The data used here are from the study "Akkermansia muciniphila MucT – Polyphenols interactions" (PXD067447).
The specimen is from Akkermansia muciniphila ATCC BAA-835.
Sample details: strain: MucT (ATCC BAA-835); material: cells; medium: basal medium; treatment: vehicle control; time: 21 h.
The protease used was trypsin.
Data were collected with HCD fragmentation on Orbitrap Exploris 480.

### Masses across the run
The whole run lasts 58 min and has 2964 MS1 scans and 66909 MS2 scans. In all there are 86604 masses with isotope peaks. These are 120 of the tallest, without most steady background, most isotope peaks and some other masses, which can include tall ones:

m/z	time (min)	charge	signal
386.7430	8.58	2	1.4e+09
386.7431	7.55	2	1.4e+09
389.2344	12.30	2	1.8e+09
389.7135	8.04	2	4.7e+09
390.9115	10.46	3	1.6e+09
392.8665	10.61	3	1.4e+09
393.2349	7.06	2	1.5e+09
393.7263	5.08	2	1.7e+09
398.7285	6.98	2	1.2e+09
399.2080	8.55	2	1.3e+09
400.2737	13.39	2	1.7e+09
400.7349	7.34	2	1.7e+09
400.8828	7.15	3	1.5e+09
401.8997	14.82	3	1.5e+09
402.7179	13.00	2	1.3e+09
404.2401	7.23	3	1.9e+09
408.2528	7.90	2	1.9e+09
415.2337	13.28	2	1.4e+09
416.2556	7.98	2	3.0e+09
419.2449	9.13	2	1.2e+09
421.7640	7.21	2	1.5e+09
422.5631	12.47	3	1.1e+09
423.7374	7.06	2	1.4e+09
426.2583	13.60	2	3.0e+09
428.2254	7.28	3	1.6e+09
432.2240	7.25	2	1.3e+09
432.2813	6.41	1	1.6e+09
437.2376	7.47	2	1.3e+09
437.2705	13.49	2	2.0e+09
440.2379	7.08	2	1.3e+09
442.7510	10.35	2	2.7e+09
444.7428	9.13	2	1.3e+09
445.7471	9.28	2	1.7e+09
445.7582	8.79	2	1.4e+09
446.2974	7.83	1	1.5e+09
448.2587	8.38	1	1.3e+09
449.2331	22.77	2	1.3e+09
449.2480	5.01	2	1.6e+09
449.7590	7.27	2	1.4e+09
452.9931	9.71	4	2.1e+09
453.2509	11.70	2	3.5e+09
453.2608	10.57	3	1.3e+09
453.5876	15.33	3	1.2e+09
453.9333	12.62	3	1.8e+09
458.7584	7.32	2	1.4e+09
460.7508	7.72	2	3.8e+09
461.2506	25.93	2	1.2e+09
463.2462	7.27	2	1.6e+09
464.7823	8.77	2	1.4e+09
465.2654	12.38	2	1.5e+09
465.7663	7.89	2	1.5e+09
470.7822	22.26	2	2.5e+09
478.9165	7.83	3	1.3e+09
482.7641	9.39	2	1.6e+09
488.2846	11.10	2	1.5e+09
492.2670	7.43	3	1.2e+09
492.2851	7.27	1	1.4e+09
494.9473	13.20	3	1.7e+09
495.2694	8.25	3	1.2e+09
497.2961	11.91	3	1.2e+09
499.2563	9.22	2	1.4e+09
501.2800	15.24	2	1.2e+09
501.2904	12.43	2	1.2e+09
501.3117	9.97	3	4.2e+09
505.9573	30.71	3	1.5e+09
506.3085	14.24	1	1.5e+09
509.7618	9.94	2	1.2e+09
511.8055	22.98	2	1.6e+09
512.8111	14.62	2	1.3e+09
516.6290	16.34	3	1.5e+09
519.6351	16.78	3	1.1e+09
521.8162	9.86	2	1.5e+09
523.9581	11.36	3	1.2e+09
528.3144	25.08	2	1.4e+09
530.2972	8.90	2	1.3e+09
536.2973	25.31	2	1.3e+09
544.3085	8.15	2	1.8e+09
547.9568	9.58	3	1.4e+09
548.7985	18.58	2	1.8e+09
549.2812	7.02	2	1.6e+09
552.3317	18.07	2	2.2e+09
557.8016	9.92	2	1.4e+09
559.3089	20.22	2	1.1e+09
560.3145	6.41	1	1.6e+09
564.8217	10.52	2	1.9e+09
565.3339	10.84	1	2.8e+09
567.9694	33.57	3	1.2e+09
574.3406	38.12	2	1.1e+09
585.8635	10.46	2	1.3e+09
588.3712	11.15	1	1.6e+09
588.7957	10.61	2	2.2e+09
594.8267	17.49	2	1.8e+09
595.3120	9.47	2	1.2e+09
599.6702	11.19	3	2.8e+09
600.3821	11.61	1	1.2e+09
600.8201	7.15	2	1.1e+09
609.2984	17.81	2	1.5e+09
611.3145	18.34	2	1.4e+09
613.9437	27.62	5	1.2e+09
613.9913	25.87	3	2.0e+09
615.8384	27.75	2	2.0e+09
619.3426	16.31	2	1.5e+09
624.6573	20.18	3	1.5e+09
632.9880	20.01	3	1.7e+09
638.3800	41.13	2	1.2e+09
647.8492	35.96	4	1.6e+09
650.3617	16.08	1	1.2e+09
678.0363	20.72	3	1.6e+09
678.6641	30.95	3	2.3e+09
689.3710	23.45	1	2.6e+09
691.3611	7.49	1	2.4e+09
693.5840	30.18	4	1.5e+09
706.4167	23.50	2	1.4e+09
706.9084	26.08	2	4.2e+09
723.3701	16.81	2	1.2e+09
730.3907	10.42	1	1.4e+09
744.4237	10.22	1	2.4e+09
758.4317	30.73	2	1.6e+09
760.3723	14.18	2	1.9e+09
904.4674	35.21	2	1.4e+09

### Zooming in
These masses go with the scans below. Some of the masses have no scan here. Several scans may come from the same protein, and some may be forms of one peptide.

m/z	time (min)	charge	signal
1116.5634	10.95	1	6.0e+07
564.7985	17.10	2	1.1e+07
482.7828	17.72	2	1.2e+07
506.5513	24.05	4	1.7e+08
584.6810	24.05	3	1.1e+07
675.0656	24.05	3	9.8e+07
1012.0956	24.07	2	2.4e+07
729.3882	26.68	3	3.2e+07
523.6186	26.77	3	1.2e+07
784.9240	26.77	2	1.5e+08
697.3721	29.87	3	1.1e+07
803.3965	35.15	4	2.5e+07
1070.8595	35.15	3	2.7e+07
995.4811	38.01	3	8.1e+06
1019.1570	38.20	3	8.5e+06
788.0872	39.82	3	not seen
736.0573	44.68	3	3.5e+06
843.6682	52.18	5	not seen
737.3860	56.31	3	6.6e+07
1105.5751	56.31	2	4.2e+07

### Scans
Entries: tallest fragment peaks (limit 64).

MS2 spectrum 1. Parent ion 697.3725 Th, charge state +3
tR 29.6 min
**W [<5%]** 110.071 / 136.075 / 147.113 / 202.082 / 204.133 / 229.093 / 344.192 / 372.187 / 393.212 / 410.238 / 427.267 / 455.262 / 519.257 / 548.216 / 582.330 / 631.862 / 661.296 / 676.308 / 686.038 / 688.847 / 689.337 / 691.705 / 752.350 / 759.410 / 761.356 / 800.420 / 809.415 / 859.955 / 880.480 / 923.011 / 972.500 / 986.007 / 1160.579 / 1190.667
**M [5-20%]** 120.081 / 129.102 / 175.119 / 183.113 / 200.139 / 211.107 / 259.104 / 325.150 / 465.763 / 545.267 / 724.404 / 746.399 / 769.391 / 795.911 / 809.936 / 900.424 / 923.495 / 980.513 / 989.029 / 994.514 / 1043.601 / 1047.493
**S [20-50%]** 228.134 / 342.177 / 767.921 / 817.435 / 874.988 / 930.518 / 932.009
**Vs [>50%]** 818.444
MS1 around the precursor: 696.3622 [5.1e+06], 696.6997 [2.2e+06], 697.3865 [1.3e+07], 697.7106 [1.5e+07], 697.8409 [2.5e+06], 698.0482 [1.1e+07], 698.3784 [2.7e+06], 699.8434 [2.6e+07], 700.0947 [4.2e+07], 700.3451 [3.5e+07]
Fragment ions: y1 +K (147.113), y2 +G (204.133), y5 +PSM (519.257), y7 +AR (746.399), y8 +A (817.435), y9 +I (930.518), y9^2 (465.763), y10 +I (1043.601), y11 +F (1190.667), y15^2 (795.911), y16^2 +K (859.955), b2 +SN (202.082), b3 +G (259.104), b4 +L (372.187), b8 (769.391), b9 +M (900.424), b10 +F (1047.493), b11 +I (1160.579), b19^2 (972.500), y1-H2O (129.102), b8-NH3 (752.350), a4 (344.192), PGDMF internal (548.216), PGDMFI internal (661.296), F immonium (120.081)
Best hit: SNGLKPGDMFIIAARPSMGK
Probability: 0.90
Protein: Replicative DNA helicase (Amuc_0427, B2UNF3)

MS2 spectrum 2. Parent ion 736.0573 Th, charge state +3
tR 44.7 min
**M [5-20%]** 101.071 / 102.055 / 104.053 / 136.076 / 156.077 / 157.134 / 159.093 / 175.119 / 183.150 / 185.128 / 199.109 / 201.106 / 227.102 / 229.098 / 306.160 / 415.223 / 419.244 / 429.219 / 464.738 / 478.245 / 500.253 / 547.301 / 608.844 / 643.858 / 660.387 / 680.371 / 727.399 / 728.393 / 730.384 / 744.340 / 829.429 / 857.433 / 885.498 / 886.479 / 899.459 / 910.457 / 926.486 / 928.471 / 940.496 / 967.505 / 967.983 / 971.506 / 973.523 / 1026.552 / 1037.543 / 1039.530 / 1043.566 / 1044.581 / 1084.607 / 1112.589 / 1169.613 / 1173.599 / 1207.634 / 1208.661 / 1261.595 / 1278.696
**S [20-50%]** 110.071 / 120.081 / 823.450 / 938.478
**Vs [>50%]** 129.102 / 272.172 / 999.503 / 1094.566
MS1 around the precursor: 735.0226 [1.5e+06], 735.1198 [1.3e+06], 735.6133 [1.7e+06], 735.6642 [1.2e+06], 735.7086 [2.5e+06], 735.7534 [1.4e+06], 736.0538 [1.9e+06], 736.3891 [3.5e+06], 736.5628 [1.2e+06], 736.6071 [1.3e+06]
Fragment ions: y1 +R (175.119), y2 +M (306.160), y3 +L (419.244), y4 +Q (547.301), y5 +L (660.387), y6 +Y (823.450), y7 +D (938.478), y8 +V (1037.543), y9 +G (1094.566), y11 +AI (1278.696), b7 (744.340), b8 +L (857.433), b8^2 (429.219), b9 +A (928.471), b9^2 (464.738), b10 +A (999.503), b10^2 (500.253), b11 +I (1112.589), b12 +G (1169.613), a10 (971.506), parent-NH3^3 (730.384), LA-CO internal (157.134), LA internal (185.128), Q immonium (101.071), M immonium (104.053), Y immonium (136.076)
Best hit: VMRDQGGLAAIGVDYLQLMR
Probability: 0.99
Protein: Replicative DNA helicase (Amuc_0427, B2UNF3)

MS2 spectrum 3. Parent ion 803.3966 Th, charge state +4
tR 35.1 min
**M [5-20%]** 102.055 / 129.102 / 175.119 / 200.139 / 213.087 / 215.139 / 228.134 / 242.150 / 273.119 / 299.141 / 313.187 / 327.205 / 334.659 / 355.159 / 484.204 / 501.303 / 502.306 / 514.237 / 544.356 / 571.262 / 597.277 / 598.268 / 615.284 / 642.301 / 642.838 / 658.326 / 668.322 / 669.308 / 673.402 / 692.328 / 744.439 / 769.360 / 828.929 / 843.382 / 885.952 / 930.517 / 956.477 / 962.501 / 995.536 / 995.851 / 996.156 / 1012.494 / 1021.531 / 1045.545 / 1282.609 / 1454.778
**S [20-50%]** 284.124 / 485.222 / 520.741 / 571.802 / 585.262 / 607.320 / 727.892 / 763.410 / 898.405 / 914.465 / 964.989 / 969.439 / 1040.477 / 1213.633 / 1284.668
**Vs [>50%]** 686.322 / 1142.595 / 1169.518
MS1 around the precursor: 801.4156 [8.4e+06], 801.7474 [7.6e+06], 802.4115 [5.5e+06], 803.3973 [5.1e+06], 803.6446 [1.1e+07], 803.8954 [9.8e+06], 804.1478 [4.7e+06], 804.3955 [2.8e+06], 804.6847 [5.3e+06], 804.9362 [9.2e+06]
Fragment ions: y1 +R (175.119), y5 (544.356), y6 +E (673.402), y7 +A (744.439), y8 +W (930.517), y9 +D (1045.545), y10 +P (1142.595), y10^2 (571.802), y11 +A (1213.633), y11^2 (607.320), y12 +A (1284.668), y12^2 (642.838), y14 +GL (1454.778), y14^2 (727.892), y15^2 +A (763.410), y16^2 +M (828.929), y17^2 +N (885.952), y18^2 +G (914.465), y19^2 +T (964.989), y20^2 +L (1021.531), b5 (514.237), b6 +T (615.284), b7 +A (686.322), b9 +PD (898.405), b10 +A (969.439), b10^2 (485.222), b11 +A (1040.477), b11^2 (520.741), b12 +E (1169.518), b12^2 (585.262), b13 +L (1282.609), b14^2 +T (692.328), b17^2 +GNM (843.382), y19-NH3^2 (956.477), b6-H2O (597.277), b6-H2O^2 (299.141), b7-H2O^2 (334.659), a7 (658.326), KA internal (200.139), PD internal (213.087), LT internal (215.139), AGL internal (242.150), TGN internal (273.119), APD internal (284.124), AGLA internal (313.187), APDA internal (355.159), PDAAE internal (484.204), E immonium (102.055)
Best hit: RGDGQTAPDAAELTGNMAGLAAPDWAEGLKAR
Probability: 0.99
Protein: Thiol:disulfide interchange protein-like protein (Amuc_0343, B2UMX6)

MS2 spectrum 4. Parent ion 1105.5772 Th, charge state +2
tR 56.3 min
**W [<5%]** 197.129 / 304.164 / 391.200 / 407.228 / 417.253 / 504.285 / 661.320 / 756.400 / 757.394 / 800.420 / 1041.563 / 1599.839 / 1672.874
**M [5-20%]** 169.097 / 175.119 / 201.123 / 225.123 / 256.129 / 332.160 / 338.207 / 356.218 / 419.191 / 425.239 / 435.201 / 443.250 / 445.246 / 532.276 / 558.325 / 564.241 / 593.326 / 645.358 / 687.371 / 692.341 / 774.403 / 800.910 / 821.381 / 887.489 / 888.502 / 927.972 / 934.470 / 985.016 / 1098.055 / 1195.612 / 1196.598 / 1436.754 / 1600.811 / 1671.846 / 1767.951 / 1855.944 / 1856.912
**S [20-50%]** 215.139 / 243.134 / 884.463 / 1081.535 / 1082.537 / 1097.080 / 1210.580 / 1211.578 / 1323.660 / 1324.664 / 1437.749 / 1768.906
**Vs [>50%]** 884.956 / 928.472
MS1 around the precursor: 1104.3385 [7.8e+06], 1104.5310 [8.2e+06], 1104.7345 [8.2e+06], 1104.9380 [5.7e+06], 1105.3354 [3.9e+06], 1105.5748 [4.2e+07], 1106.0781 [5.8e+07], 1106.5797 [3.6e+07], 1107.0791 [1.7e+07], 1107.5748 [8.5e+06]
Fragment ions: y1 +R (175.119), y2 +E (304.164), y3 +M (435.201), y4 +E (564.241), y5 +K (692.341), y6 +E (821.381), y7 +L (934.470), y8 +F (1081.535), y9 +E (1210.580), y10 +L (1323.660), y11 +L (1436.754), y12^2 +Y (800.420), y14^2 +PA (884.463), y15^2 +S (927.972), b2 +EL (243.134), b3 +L (356.218), b4 +S (443.250), b7 +PAY (774.403), b8 +L (887.489), b2-H2O (225.123), b3-H2O (338.207), b4-H2O (425.239), b6-H2O (593.326), b7-H2O (756.400), a2 (215.139), PA internal (169.097), LS internal (201.123), SPA internal (256.129), PAY internal (332.160), SPAY internal (419.191), PAYL internal (445.246), PAYLL internal (558.325), PAYLLE internal (687.371), y8 iso1 (1082.537), y9 iso1 (1211.578)
Best hit: ELLSPAYLLEFLEKEMER
Probability: 0.99
Protein: Thiol:disulfide interchange protein-like protein (Amuc_0343, B2UMX6)

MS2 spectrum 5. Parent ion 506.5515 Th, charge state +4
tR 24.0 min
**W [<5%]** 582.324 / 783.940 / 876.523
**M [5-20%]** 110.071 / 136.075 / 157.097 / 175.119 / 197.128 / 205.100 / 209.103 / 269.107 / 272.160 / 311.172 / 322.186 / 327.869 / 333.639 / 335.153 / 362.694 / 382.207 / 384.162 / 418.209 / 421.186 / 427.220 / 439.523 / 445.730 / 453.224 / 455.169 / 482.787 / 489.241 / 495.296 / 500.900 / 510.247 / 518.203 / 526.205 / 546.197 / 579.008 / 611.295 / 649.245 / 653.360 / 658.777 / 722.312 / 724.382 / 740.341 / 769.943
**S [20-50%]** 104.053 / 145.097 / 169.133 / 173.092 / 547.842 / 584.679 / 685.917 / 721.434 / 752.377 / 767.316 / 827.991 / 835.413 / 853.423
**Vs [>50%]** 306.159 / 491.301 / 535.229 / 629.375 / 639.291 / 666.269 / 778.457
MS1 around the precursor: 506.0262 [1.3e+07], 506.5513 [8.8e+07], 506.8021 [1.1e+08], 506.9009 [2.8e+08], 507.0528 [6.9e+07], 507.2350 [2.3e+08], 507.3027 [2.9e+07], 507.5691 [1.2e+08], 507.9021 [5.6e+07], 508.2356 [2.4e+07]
Fragment ions: y1 +R (175.119), y9^2 (491.301), y9^3 (327.869), y10^2 +L (547.842), y11^2 +Y (629.375), y12^2 +L (685.917), y13^2 +A (721.434), y14^2 +N (778.457), y15^2 +V (827.991), y16^2 +P (876.523), y16^3 (584.679), b2 +TA (173.092), b3 +V (272.160), b6 +PVN (582.324), b7 +A (653.360), y9-NH3^2 (482.787), y14-NH3^2 (769.943), a2 (145.097), PVN internal (311.172), PVNA internal (382.207), Y immonium (136.075)
Best hit: TAVPVNALYLPGRKPAVTR
Probability: 0.99
Protein: Thiol:disulfide interchange protein-like protein (Amuc_0343, B2UMX6)
Likely co-fragmented peptide: IAHMGELTMNDMR, 3+, precursor 506.90. Ions: y2 (306.159), b3 (322.186), y3 (421.186), b4 (453.224), b5 (510.247), y4 (535.229), b6 (639.291), y5 (666.269), b7 (752.377), y6 (767.316), b8 (853.423)

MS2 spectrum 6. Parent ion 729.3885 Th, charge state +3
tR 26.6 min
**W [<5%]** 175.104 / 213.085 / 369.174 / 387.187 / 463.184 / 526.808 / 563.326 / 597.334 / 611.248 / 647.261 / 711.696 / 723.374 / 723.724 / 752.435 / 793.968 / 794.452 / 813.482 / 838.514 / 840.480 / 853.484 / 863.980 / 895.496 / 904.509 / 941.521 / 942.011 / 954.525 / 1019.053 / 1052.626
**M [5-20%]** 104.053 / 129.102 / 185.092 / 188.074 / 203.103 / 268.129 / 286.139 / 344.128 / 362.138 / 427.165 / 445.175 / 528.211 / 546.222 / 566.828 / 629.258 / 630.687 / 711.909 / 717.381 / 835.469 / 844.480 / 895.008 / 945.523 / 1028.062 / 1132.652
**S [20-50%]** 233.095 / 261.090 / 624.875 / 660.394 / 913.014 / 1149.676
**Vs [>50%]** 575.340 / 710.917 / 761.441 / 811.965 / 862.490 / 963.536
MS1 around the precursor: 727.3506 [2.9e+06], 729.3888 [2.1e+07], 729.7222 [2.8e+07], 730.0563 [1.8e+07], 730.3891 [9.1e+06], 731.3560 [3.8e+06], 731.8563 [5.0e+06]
Fragment ions: y9 (1052.626), y10 +P (1149.676), y10^2 (575.340), y11^2 +V (624.875), y12^2 +A (660.394), y13^2 +T (710.917), y14^2 +T (761.441), y15^2 +T (811.965), y16^2 +T (862.490), y17^2 +T (913.014), y18^2 +T (963.536), y19^2 +E (1028.062), b2 +ME (261.090), b3 +T (362.138), b4 +T (463.184), y10-NH3 (1132.652), y10-NH3^2 (566.828), y14-H2O^2 (752.435), y16-H2O^2 (853.484), y18-H2O^2 (954.525), y19-H2O^2 (1019.053), b3-H2O (344.128), b4-H2O (445.175), b5-H2O (546.222), a2 (233.095), TT-H2O internal (185.092), TT internal (203.103), M immonium (104.053)
Best hit: METTTTTTAVPPLELTRAPR
Probability: 0.99
Protein: Replicative DNA helicase (Amuc_0427, B2UNF3)

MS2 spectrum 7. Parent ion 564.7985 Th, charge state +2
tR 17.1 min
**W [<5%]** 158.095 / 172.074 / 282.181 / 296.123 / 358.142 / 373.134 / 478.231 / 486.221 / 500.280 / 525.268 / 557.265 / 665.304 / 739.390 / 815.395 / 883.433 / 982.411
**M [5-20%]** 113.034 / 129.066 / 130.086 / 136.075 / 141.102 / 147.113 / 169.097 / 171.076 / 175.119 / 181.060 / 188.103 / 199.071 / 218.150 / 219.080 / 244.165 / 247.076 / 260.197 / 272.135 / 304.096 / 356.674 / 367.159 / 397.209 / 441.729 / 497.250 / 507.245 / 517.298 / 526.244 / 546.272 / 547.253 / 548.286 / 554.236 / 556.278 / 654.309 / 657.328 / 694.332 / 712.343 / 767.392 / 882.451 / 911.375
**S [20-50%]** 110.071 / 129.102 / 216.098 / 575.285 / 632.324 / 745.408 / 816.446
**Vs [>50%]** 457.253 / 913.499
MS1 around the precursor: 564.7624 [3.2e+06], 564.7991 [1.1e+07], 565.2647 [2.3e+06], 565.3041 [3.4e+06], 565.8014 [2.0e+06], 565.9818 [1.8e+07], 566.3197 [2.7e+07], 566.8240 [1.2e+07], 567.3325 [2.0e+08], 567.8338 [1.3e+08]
Fragment ions: y1 +K (147.113), y2 +L (260.197), y4 +QE (517.298), y5 +D (632.324), y6 +I (745.408), y7 +A (816.446), y8 +P (913.499), y8^2 (457.253), b2 +TN (216.098), y1-H2O (129.102), y1-NH3 (130.086), b2-NH3 (199.071), b3-NH3 (296.123), b4-NH3 (367.159), a2 (188.103), PA-CO internal (141.102), PA internal (169.097), PAI internal (282.181), DQE internal (373.134), PAID internal (397.209), IDQE internal (486.221), PAIDQ internal (525.268), PAIDQE internal (654.309)
Best hit: TNPAIDQELK
Probability: 0.99
Protein: Thiol:disulfide interchange protein-like protein (Amuc_0343, B2UMX6)
Likely co-fragmented peptide: DMGLHPMEAK, 2+, precursor 564.76. Ions: y2 (218.150), b2 (247.076), b3 (304.096), y4 (478.231), b5 (554.236), y5 (575.285), y6 (712.343), y8 (882.451), b8 (911.375), b9 (982.411)

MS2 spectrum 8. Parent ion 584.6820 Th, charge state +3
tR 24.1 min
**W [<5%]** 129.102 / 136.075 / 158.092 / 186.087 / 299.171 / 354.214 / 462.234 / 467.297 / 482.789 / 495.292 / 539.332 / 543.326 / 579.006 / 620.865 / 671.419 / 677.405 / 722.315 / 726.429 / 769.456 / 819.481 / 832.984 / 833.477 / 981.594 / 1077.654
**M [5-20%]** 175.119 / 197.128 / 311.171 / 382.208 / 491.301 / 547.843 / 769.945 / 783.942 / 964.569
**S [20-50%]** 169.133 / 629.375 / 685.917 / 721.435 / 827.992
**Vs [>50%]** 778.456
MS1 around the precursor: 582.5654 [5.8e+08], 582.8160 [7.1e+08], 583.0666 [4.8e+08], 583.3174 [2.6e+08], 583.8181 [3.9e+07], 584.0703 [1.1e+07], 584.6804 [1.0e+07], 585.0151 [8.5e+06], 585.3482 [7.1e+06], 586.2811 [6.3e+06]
Compared with scan 5, this peptide measures about 271.15 Da lighter. The two peak together, so the shorter may have broken off the longer in the ion source. Recurring here: that scan's y1, y9^2, y10^2, y11^2, y12^2, y13^2, y14^2 and y15^2. Shifted by that mass: that scan's b6 to 311.171 (b3 here), b7 to 382.208 (b4 here).
Fragment ions: y1 +R (175.119), y5 (543.326), y6 +K (671.419), y9 +PGR (981.594), y9^2 (491.301), y10^2 +L (547.843), y11^2 +Y (629.375), y12^2 +L (685.917), y13^2 +A (721.435), y14^2 +N (778.456), y15^2 +V (827.992), b2 +PV (197.128), b3 +N (311.171), b4 +A (382.208), b5 +L (495.292), y1-NH3 (158.092), y9-NH3 (964.569), y9-NH3^2 (482.789), y10-NH3 (1077.654), y10-NH3^2 (539.332), y11-NH3^2 (620.865), y12-NH3^2 (677.405), y14-H2O^2 (769.456), y14-NH3^2 (769.945), y15-NH3^2 (819.481), a2 (169.133), a4 (354.214), a5 (467.297), parent-NH3^3 (579.006), NA internal (186.087), NAL internal (299.171), NALY internal (462.234), Y immonium (136.075)
Best hit: PVNALYLPGRKPAVTR
Probability: 0.99
Protein: Thiol:disulfide interchange protein-like protein (Amuc_0343, B2UMX6)

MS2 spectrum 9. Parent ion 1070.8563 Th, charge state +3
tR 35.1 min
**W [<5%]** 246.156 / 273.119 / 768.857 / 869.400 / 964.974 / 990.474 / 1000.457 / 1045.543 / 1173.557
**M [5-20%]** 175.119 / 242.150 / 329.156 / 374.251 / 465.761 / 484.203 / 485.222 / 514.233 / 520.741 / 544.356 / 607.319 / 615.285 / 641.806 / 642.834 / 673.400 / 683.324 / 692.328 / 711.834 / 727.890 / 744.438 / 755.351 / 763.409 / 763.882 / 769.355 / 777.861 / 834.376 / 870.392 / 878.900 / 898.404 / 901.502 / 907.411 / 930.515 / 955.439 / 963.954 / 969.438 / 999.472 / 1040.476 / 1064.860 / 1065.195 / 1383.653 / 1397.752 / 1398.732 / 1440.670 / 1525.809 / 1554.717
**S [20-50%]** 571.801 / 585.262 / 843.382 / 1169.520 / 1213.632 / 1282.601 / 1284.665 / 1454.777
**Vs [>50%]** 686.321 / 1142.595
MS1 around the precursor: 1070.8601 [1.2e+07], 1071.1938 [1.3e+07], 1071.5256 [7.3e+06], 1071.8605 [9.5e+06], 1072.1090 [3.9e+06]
Same neutral mass as scan 3, in a different charge state and at about the same time. Recurring here: scan 3's y10^2, y11, y11^2, y12, y12^2, y14, y14^2 and y15^2.
Fragment ions: y1 +R (175.119), y2 +A (246.156), y3 +K (374.251), y5 +GL (544.356), y6 +E (673.400), y7 +A (744.438), y8 +W (930.515), y8^2 (465.761), y9 +D (1045.543), y10 +P (1142.595), y10^2 (571.801), y11 +A (1213.632), y11^2 (607.319), y12 +A (1284.665), y12^2 (642.834), y13 +L (1397.752), y14 +G (1454.777), y14^2 (727.890), y15 +A (1525.809), y15^2 (763.409), b3 +RGD (329.156), b5 +GQ (514.233), b6 +T (615.285), b7 +A (686.321), b9 +PD (898.404), b10 +A (969.438), b10^2 (485.222), b11 +A (1040.476), b11^2 (520.741), b12 +E (1169.520), b12^2 (585.262), b13 +L (1282.601), b13^2 (641.806), b14 +T (1383.653), b14^2 (692.328), b15 +G (1440.670), b16 +N (1554.717), b16^2 (777.861), b17^2 +M (843.382), b18^2 +A (878.900), b19^2 +G (907.411), b20^2 +L (963.954), b21^2 +A (999.472), b14-H2O^2 (683.324), b15-H2O^2 (711.834), b16-H2O^2 (768.857), b16-NH3^2 (769.355), b17-H2O^2 (834.376), b18-NH3^2 (870.392), b20-NH3^2 (955.439), b21-H2O^2 (990.474), parent-H2O^3 (1064.860), AGL internal (242.150), TGN internal (273.119), PDAAE internal (484.203), parent-H2O^3 iso1 (1065.195)
Best hit: RGDGQTAPDAAELTGNMAGLAAPDWAEGLKAR
Probability: 0.99
Protein: Thiol:disulfide interchange protein-like protein (Amuc_0343, B2UMX6)

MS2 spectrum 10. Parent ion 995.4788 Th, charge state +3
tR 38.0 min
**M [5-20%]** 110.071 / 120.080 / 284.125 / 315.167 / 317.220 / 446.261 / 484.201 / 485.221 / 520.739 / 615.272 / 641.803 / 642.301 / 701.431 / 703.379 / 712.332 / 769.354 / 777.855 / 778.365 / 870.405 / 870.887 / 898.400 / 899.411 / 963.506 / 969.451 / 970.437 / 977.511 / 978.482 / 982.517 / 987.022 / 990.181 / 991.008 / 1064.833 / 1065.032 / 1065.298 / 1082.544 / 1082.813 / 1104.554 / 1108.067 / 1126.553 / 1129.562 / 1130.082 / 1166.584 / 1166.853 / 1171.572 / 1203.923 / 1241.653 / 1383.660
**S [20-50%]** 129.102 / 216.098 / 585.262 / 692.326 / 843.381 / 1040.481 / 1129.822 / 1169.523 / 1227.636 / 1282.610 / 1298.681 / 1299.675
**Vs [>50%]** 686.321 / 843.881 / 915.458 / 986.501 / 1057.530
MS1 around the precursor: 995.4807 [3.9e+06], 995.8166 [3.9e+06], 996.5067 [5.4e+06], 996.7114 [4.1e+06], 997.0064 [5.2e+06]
Fragment ions: y3 +GLK (317.220), y4 +E (446.261), y6 +WA (703.379), y8 +PD (915.458), y9 +A (986.501), y10 +A (1057.530), y12 +GL (1227.636), y13 +A (1298.681), b7 (686.321), b9 +PD (898.400), b10 +A (969.451), b10^2 (485.221), b11 +A (1040.481), b11^2 (520.739), b12 +E (1169.523), b12^2 (585.262), b13 +L (1282.610), b13^2 (641.803), b14 +T (1383.660), b14^2 (692.326), b16^2 +GN (777.855), b17^2 +M (843.381), y1-H2O (129.102), b15-NH3^2 (712.332), b16-NH3^2 (769.354), a9 (870.405), APD internal (284.125), PDAAE internal (484.201), b13^2 iso1 (642.301), b17^2 iso1 (843.881), b9 iso1 (899.411), y13 iso1 (1299.675)
Best hit: RGDGQTAPDAAELTGNMAGLAAPDWAEGLK picked at isotope +1
Probability: 0.85
Protein: Thiol:disulfide interchange protein-like protein (Amuc_0343, B2UMX6)

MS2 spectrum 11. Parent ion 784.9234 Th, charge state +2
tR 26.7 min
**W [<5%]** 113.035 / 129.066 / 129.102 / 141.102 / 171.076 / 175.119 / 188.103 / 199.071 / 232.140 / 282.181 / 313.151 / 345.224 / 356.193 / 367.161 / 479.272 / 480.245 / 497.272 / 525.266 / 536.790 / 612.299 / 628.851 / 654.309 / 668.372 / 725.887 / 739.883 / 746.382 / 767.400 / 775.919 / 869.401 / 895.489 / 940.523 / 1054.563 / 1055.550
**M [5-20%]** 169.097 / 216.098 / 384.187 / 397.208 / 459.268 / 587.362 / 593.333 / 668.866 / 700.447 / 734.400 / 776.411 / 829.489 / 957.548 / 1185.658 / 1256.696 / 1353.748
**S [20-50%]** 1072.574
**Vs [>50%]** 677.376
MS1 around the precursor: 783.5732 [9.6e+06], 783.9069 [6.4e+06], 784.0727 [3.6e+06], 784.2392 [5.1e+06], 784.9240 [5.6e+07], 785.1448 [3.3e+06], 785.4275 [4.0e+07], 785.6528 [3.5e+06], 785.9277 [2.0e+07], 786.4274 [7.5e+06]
Against scan 7, the neutral mass is about 440.25 Da heavier. The peaks in common include that scan's b2. Moved by the same mass: scan 7's y1 to 587.362 (y5 here), y2 to 700.447 (y6 here), y4 to 957.548 (y8 here), y5 to 1072.574 (y9 here), y6 to 1185.658 (y10 here).
Fragment ions: y1 +R (175.119), y2 +G (232.140), y3 +L (345.224), y4 +N (459.268), y5 +K (587.362), y6 +L (700.447), y7 +E (829.489), y8 +Q (957.548), y8^2 (479.272), y9 +D (1072.574), y9^2 (536.790), y10 +I (1185.658), y10^2 (593.333), y11 +A (1256.696), y11^2 (628.851), y12 +P (1353.748), y12^2 (677.376), y13^2 +N (734.400), b2 +TN (216.098), b3 +P (313.151), b4 +A (384.187), b5 +I (497.272), b6 +D (612.299), b8 +QE (869.401), y8-NH3 (940.523), y9-H2O (1054.563), y9-NH3 (1055.550), y12-H2O^2 (668.372), y12-NH3^2 (668.866), y13-NH3^2 (725.887), b2-NH3 (199.071), b4-NH3 (367.161), b5-NH3 (480.245), a2 (188.103), a4 (356.193), parent-H2O^2 (775.919), parent-NH3^2 (776.411), PA-CO internal (141.102), PA internal (169.097), PAI internal (282.181), PAID internal (397.208), PAIDQ internal (525.266), PAIDQE internal (654.309)
Best hit: TNPAIDQELKNLGR
Probability: 0.99
Protein: Thiol:disulfide interchange protein-like protein (Amuc_0343, B2UMX6)

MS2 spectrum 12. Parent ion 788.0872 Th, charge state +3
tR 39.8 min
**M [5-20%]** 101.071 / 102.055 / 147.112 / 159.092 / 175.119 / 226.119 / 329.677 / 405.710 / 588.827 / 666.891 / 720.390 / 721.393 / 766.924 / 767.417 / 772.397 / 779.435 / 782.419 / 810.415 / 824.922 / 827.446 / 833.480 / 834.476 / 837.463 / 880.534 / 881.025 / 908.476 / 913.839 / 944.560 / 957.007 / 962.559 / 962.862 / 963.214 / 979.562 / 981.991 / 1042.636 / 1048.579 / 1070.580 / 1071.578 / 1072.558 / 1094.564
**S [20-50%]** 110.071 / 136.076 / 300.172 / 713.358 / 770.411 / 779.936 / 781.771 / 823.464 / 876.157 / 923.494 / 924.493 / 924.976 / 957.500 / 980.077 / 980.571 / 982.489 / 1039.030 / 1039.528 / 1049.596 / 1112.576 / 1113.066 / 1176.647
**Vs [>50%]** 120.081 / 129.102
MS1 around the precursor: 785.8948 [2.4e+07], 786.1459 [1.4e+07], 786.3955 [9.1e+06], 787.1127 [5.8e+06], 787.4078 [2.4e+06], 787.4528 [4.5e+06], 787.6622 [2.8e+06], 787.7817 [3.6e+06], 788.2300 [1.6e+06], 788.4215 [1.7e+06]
Compared with scan 2, this peptide measures about 156.09 Da heavier. The peaks in common include that scan's y1, y6 and y9.
Fragment ions: y1 +R (175.119), y6 (823.464), y9 +GVD (1094.564), b5^2 (329.677), b15^2 (770.411), b17^2 +YL (908.476), y15-H2O^2 (779.936), b2-NH3^2 (120.081), parent-NH3^3 (782.419), Q immonium (101.071), Y immonium (136.076)
Best hit: RVMRDQGGLAAIGVDYLQLMR
Probability: 0.90
Protein: Replicative DNA helicase (Amuc_0427, B2UNF3)

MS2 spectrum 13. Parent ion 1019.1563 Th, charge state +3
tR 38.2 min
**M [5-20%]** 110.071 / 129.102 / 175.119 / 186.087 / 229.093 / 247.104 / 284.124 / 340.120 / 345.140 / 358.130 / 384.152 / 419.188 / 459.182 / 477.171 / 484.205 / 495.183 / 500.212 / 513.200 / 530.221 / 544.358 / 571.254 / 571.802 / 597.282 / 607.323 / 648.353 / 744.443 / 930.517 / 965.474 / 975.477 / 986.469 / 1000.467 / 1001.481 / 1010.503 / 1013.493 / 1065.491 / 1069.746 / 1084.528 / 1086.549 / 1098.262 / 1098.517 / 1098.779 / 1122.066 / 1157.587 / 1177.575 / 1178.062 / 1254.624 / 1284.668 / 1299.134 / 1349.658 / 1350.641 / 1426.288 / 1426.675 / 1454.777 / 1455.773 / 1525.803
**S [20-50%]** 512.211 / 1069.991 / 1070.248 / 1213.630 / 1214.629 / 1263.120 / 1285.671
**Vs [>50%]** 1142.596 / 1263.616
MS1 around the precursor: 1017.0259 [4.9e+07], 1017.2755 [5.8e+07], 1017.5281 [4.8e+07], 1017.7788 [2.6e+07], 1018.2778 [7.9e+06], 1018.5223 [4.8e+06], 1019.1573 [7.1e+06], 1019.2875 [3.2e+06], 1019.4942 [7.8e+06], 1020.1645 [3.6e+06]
Against scan 9, this peptide measures about 155.10 Da lighter. The peaks in common include that scan's y8, y10, y10^2, y11, y11^2, y12, y14 and y15.
Fragment ions: y1 +R (175.119), y5 (544.358), y7 +AE (744.443), y8 +W (930.517), y10 +PD (1142.596), y10^2 (571.802), y11 +A (1213.630), y11^2 (607.323), y12 +A (1284.668), y14 +GL (1454.777), y15 +A (1525.803), y19^2 (965.474), y21^2 +EL (1086.549), y22^2 +A (1122.066), y23^2 +A (1157.587), y25^2 +PD (1263.616), y26^2 +A (1299.134), y27^2 +T (1349.658), b4 (358.130), b5 +T (459.182), b6 +A (530.221), y25-H2O^2 (1254.624), b4-H2O (340.120), b6-H2O (512.211), b6-NH3 (513.200), parent-NH3^3 (1013.493), GQ internal (186.087), APD internal (284.124), PDAAE internal (484.205), y11 iso1 (1214.629), y12 iso1 (1285.671), y14 iso1 (1455.773)
Best hit: GDGQTAPDAAELTGN[Deamidated]MAGLAAPDWAEGLKAR
Probability: 0.90
Protein: Thiol:disulfide interchange protein-like protein (Amuc_0343, B2UMX6)

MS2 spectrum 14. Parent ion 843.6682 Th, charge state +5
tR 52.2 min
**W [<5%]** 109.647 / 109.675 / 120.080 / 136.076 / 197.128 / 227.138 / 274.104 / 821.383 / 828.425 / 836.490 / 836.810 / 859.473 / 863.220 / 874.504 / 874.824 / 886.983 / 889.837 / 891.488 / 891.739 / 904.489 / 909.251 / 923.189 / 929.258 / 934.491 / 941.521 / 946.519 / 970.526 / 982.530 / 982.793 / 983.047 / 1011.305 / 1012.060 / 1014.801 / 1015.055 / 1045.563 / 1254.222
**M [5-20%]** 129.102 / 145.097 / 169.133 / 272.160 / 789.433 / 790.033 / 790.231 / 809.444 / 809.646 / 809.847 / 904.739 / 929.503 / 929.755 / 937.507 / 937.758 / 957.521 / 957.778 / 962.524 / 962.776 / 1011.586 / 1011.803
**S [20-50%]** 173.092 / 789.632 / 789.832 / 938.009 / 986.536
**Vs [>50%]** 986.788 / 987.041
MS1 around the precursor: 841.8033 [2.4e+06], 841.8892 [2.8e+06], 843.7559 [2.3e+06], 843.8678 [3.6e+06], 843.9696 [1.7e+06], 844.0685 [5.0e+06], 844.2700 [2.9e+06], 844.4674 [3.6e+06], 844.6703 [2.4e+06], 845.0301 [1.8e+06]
Fragment ions: y6 (821.383), y19^3 (789.433), b2 +TA (173.092), b3 +V (272.160), b9 (929.503), b17^2 (874.504), a2 (145.097), F immonium (120.080), Y immonium (136.076)
Best hit: TAVPVNALYLPGRKPAVTRELLSPAYLLEFLEKEMER
Probability: 0.60
Protein: Thiol:disulfide interchange protein-like protein (Amuc_0343, B2UMX6), if the peptide is right

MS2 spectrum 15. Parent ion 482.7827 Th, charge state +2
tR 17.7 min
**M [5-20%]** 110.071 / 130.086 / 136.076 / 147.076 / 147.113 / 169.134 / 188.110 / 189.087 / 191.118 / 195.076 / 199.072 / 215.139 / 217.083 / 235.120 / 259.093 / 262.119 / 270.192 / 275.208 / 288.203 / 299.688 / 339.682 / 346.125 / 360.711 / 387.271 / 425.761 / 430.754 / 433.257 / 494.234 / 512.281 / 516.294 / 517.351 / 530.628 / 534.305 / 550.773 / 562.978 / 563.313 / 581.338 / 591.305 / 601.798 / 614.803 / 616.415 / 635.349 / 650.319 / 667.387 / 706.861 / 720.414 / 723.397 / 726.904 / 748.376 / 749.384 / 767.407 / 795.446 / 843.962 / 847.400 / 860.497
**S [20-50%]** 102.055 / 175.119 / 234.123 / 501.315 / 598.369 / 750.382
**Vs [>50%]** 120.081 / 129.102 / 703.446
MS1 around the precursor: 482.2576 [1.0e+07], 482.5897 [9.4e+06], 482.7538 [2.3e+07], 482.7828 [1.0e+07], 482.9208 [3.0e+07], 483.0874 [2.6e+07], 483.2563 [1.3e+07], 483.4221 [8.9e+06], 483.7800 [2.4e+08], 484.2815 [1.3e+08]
Fragment ions: y1 +R (175.119), y4 +TLK (517.351), y5 +V (616.415), y6 +S (703.446), y7^2 +F (425.761), b2 +NF (262.119), a2 (234.123), F immonium (120.081)
Best hit: NFSVTLKR
Probability: 0.85
Protein: Thiol:disulfide interchange protein-like protein (Amuc_0343, B2UMX6)

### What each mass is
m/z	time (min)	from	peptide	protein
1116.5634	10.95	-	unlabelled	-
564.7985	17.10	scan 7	TNPAIDQELK	Thiol:disulfide interchange protein-like protein (B2UMX6)
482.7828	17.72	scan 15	NFSVTLKR	Thiol:disulfide interchange protein-like protein (B2UMX6)
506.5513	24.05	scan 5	TAVPVNALYLPGRKPAVTR	Thiol:disulfide interchange protein-like protein (B2UMX6)
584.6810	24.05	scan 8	PVNALYLPGRKPAVTR	Thiol:disulfide interchange protein-like protein (B2UMX6)
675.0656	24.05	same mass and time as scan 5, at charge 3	TAVPVNALYLPGRKPAVTR	Thiol:disulfide interchange protein-like protein (B2UMX6)
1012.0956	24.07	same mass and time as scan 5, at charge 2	TAVPVNALYLPGRKPAVTR	Thiol:disulfide interchange protein-like protein (B2UMX6)
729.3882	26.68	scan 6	METTTTTTAVPPLELTRAPR	Replicative DNA helicase (B2UNF3)
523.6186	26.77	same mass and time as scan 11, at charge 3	TNPAIDQELKNLGR	Thiol:disulfide interchange protein-like protein (B2UMX6)
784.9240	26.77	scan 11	TNPAIDQELKNLGR	Thiol:disulfide interchange protein-like protein (B2UMX6)
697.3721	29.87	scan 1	SNGLKPGDMFIIAARPSMGK	Replicative DNA helicase (B2UNF3)
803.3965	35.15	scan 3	RGDGQTAPDAAELTGNMAGLAAPDWAEGLKAR	Thiol:disulfide interchange protein-like protein (B2UMX6)
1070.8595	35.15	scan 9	RGDGQTAPDAAELTGNMAGLAAPDWAEGLKAR	Thiol:disulfide interchange protein-like protein (B2UMX6)
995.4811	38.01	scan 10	RGDGQTAPDAAELTGNMAGLAAPDWAEGLK picked at isotope +1	Thiol:disulfide interchange protein-like protein (B2UMX6)
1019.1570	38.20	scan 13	GDGQTAPDAAELTGN[Deamidated]MAGLAAPDWAEGLKAR	Thiol:disulfide interchange protein-like protein (B2UMX6)
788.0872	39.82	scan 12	RVMRDQGGLAAIGVDYLQLMR	Replicative DNA helicase (B2UNF3)
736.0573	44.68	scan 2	VMRDQGGLAAIGVDYLQLMR	Replicative DNA helicase (B2UNF3)
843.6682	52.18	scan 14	TAVPVNALYLPGRKPAVTRELLSPAYLLEFLEKEMER (uncertain)	Thiol:disulfide interchange protein-like protein (B2UMX6), if the peptide is right
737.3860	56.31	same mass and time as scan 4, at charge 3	ELLSPAYLLEFLEKEMER	Thiol:disulfide interchange protein-like protein (B2UMX6)
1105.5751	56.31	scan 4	ELLSPAYLLEFLEKEMER	Thiol:disulfide interchange protein-like protein (B2UMX6)

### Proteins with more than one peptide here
- Scans 1, 2, 6 and 12: 4 peptides of Replicative DNA helicase (Amuc_0427, B2UNF3). These scans cover residues 1-20, 220-239 and 331-351 of its 484 residues.
- Scans 3, 4, 5, 7, 8, 9, 10, 11, 13 and 15: 9 peptides of Thiol:disulfide interchange protein-like protein (Amuc_0343, B2UMX6). These scans cover residues 165-203 and 726-776 of its 776 residues. Scan 14 may belong here too.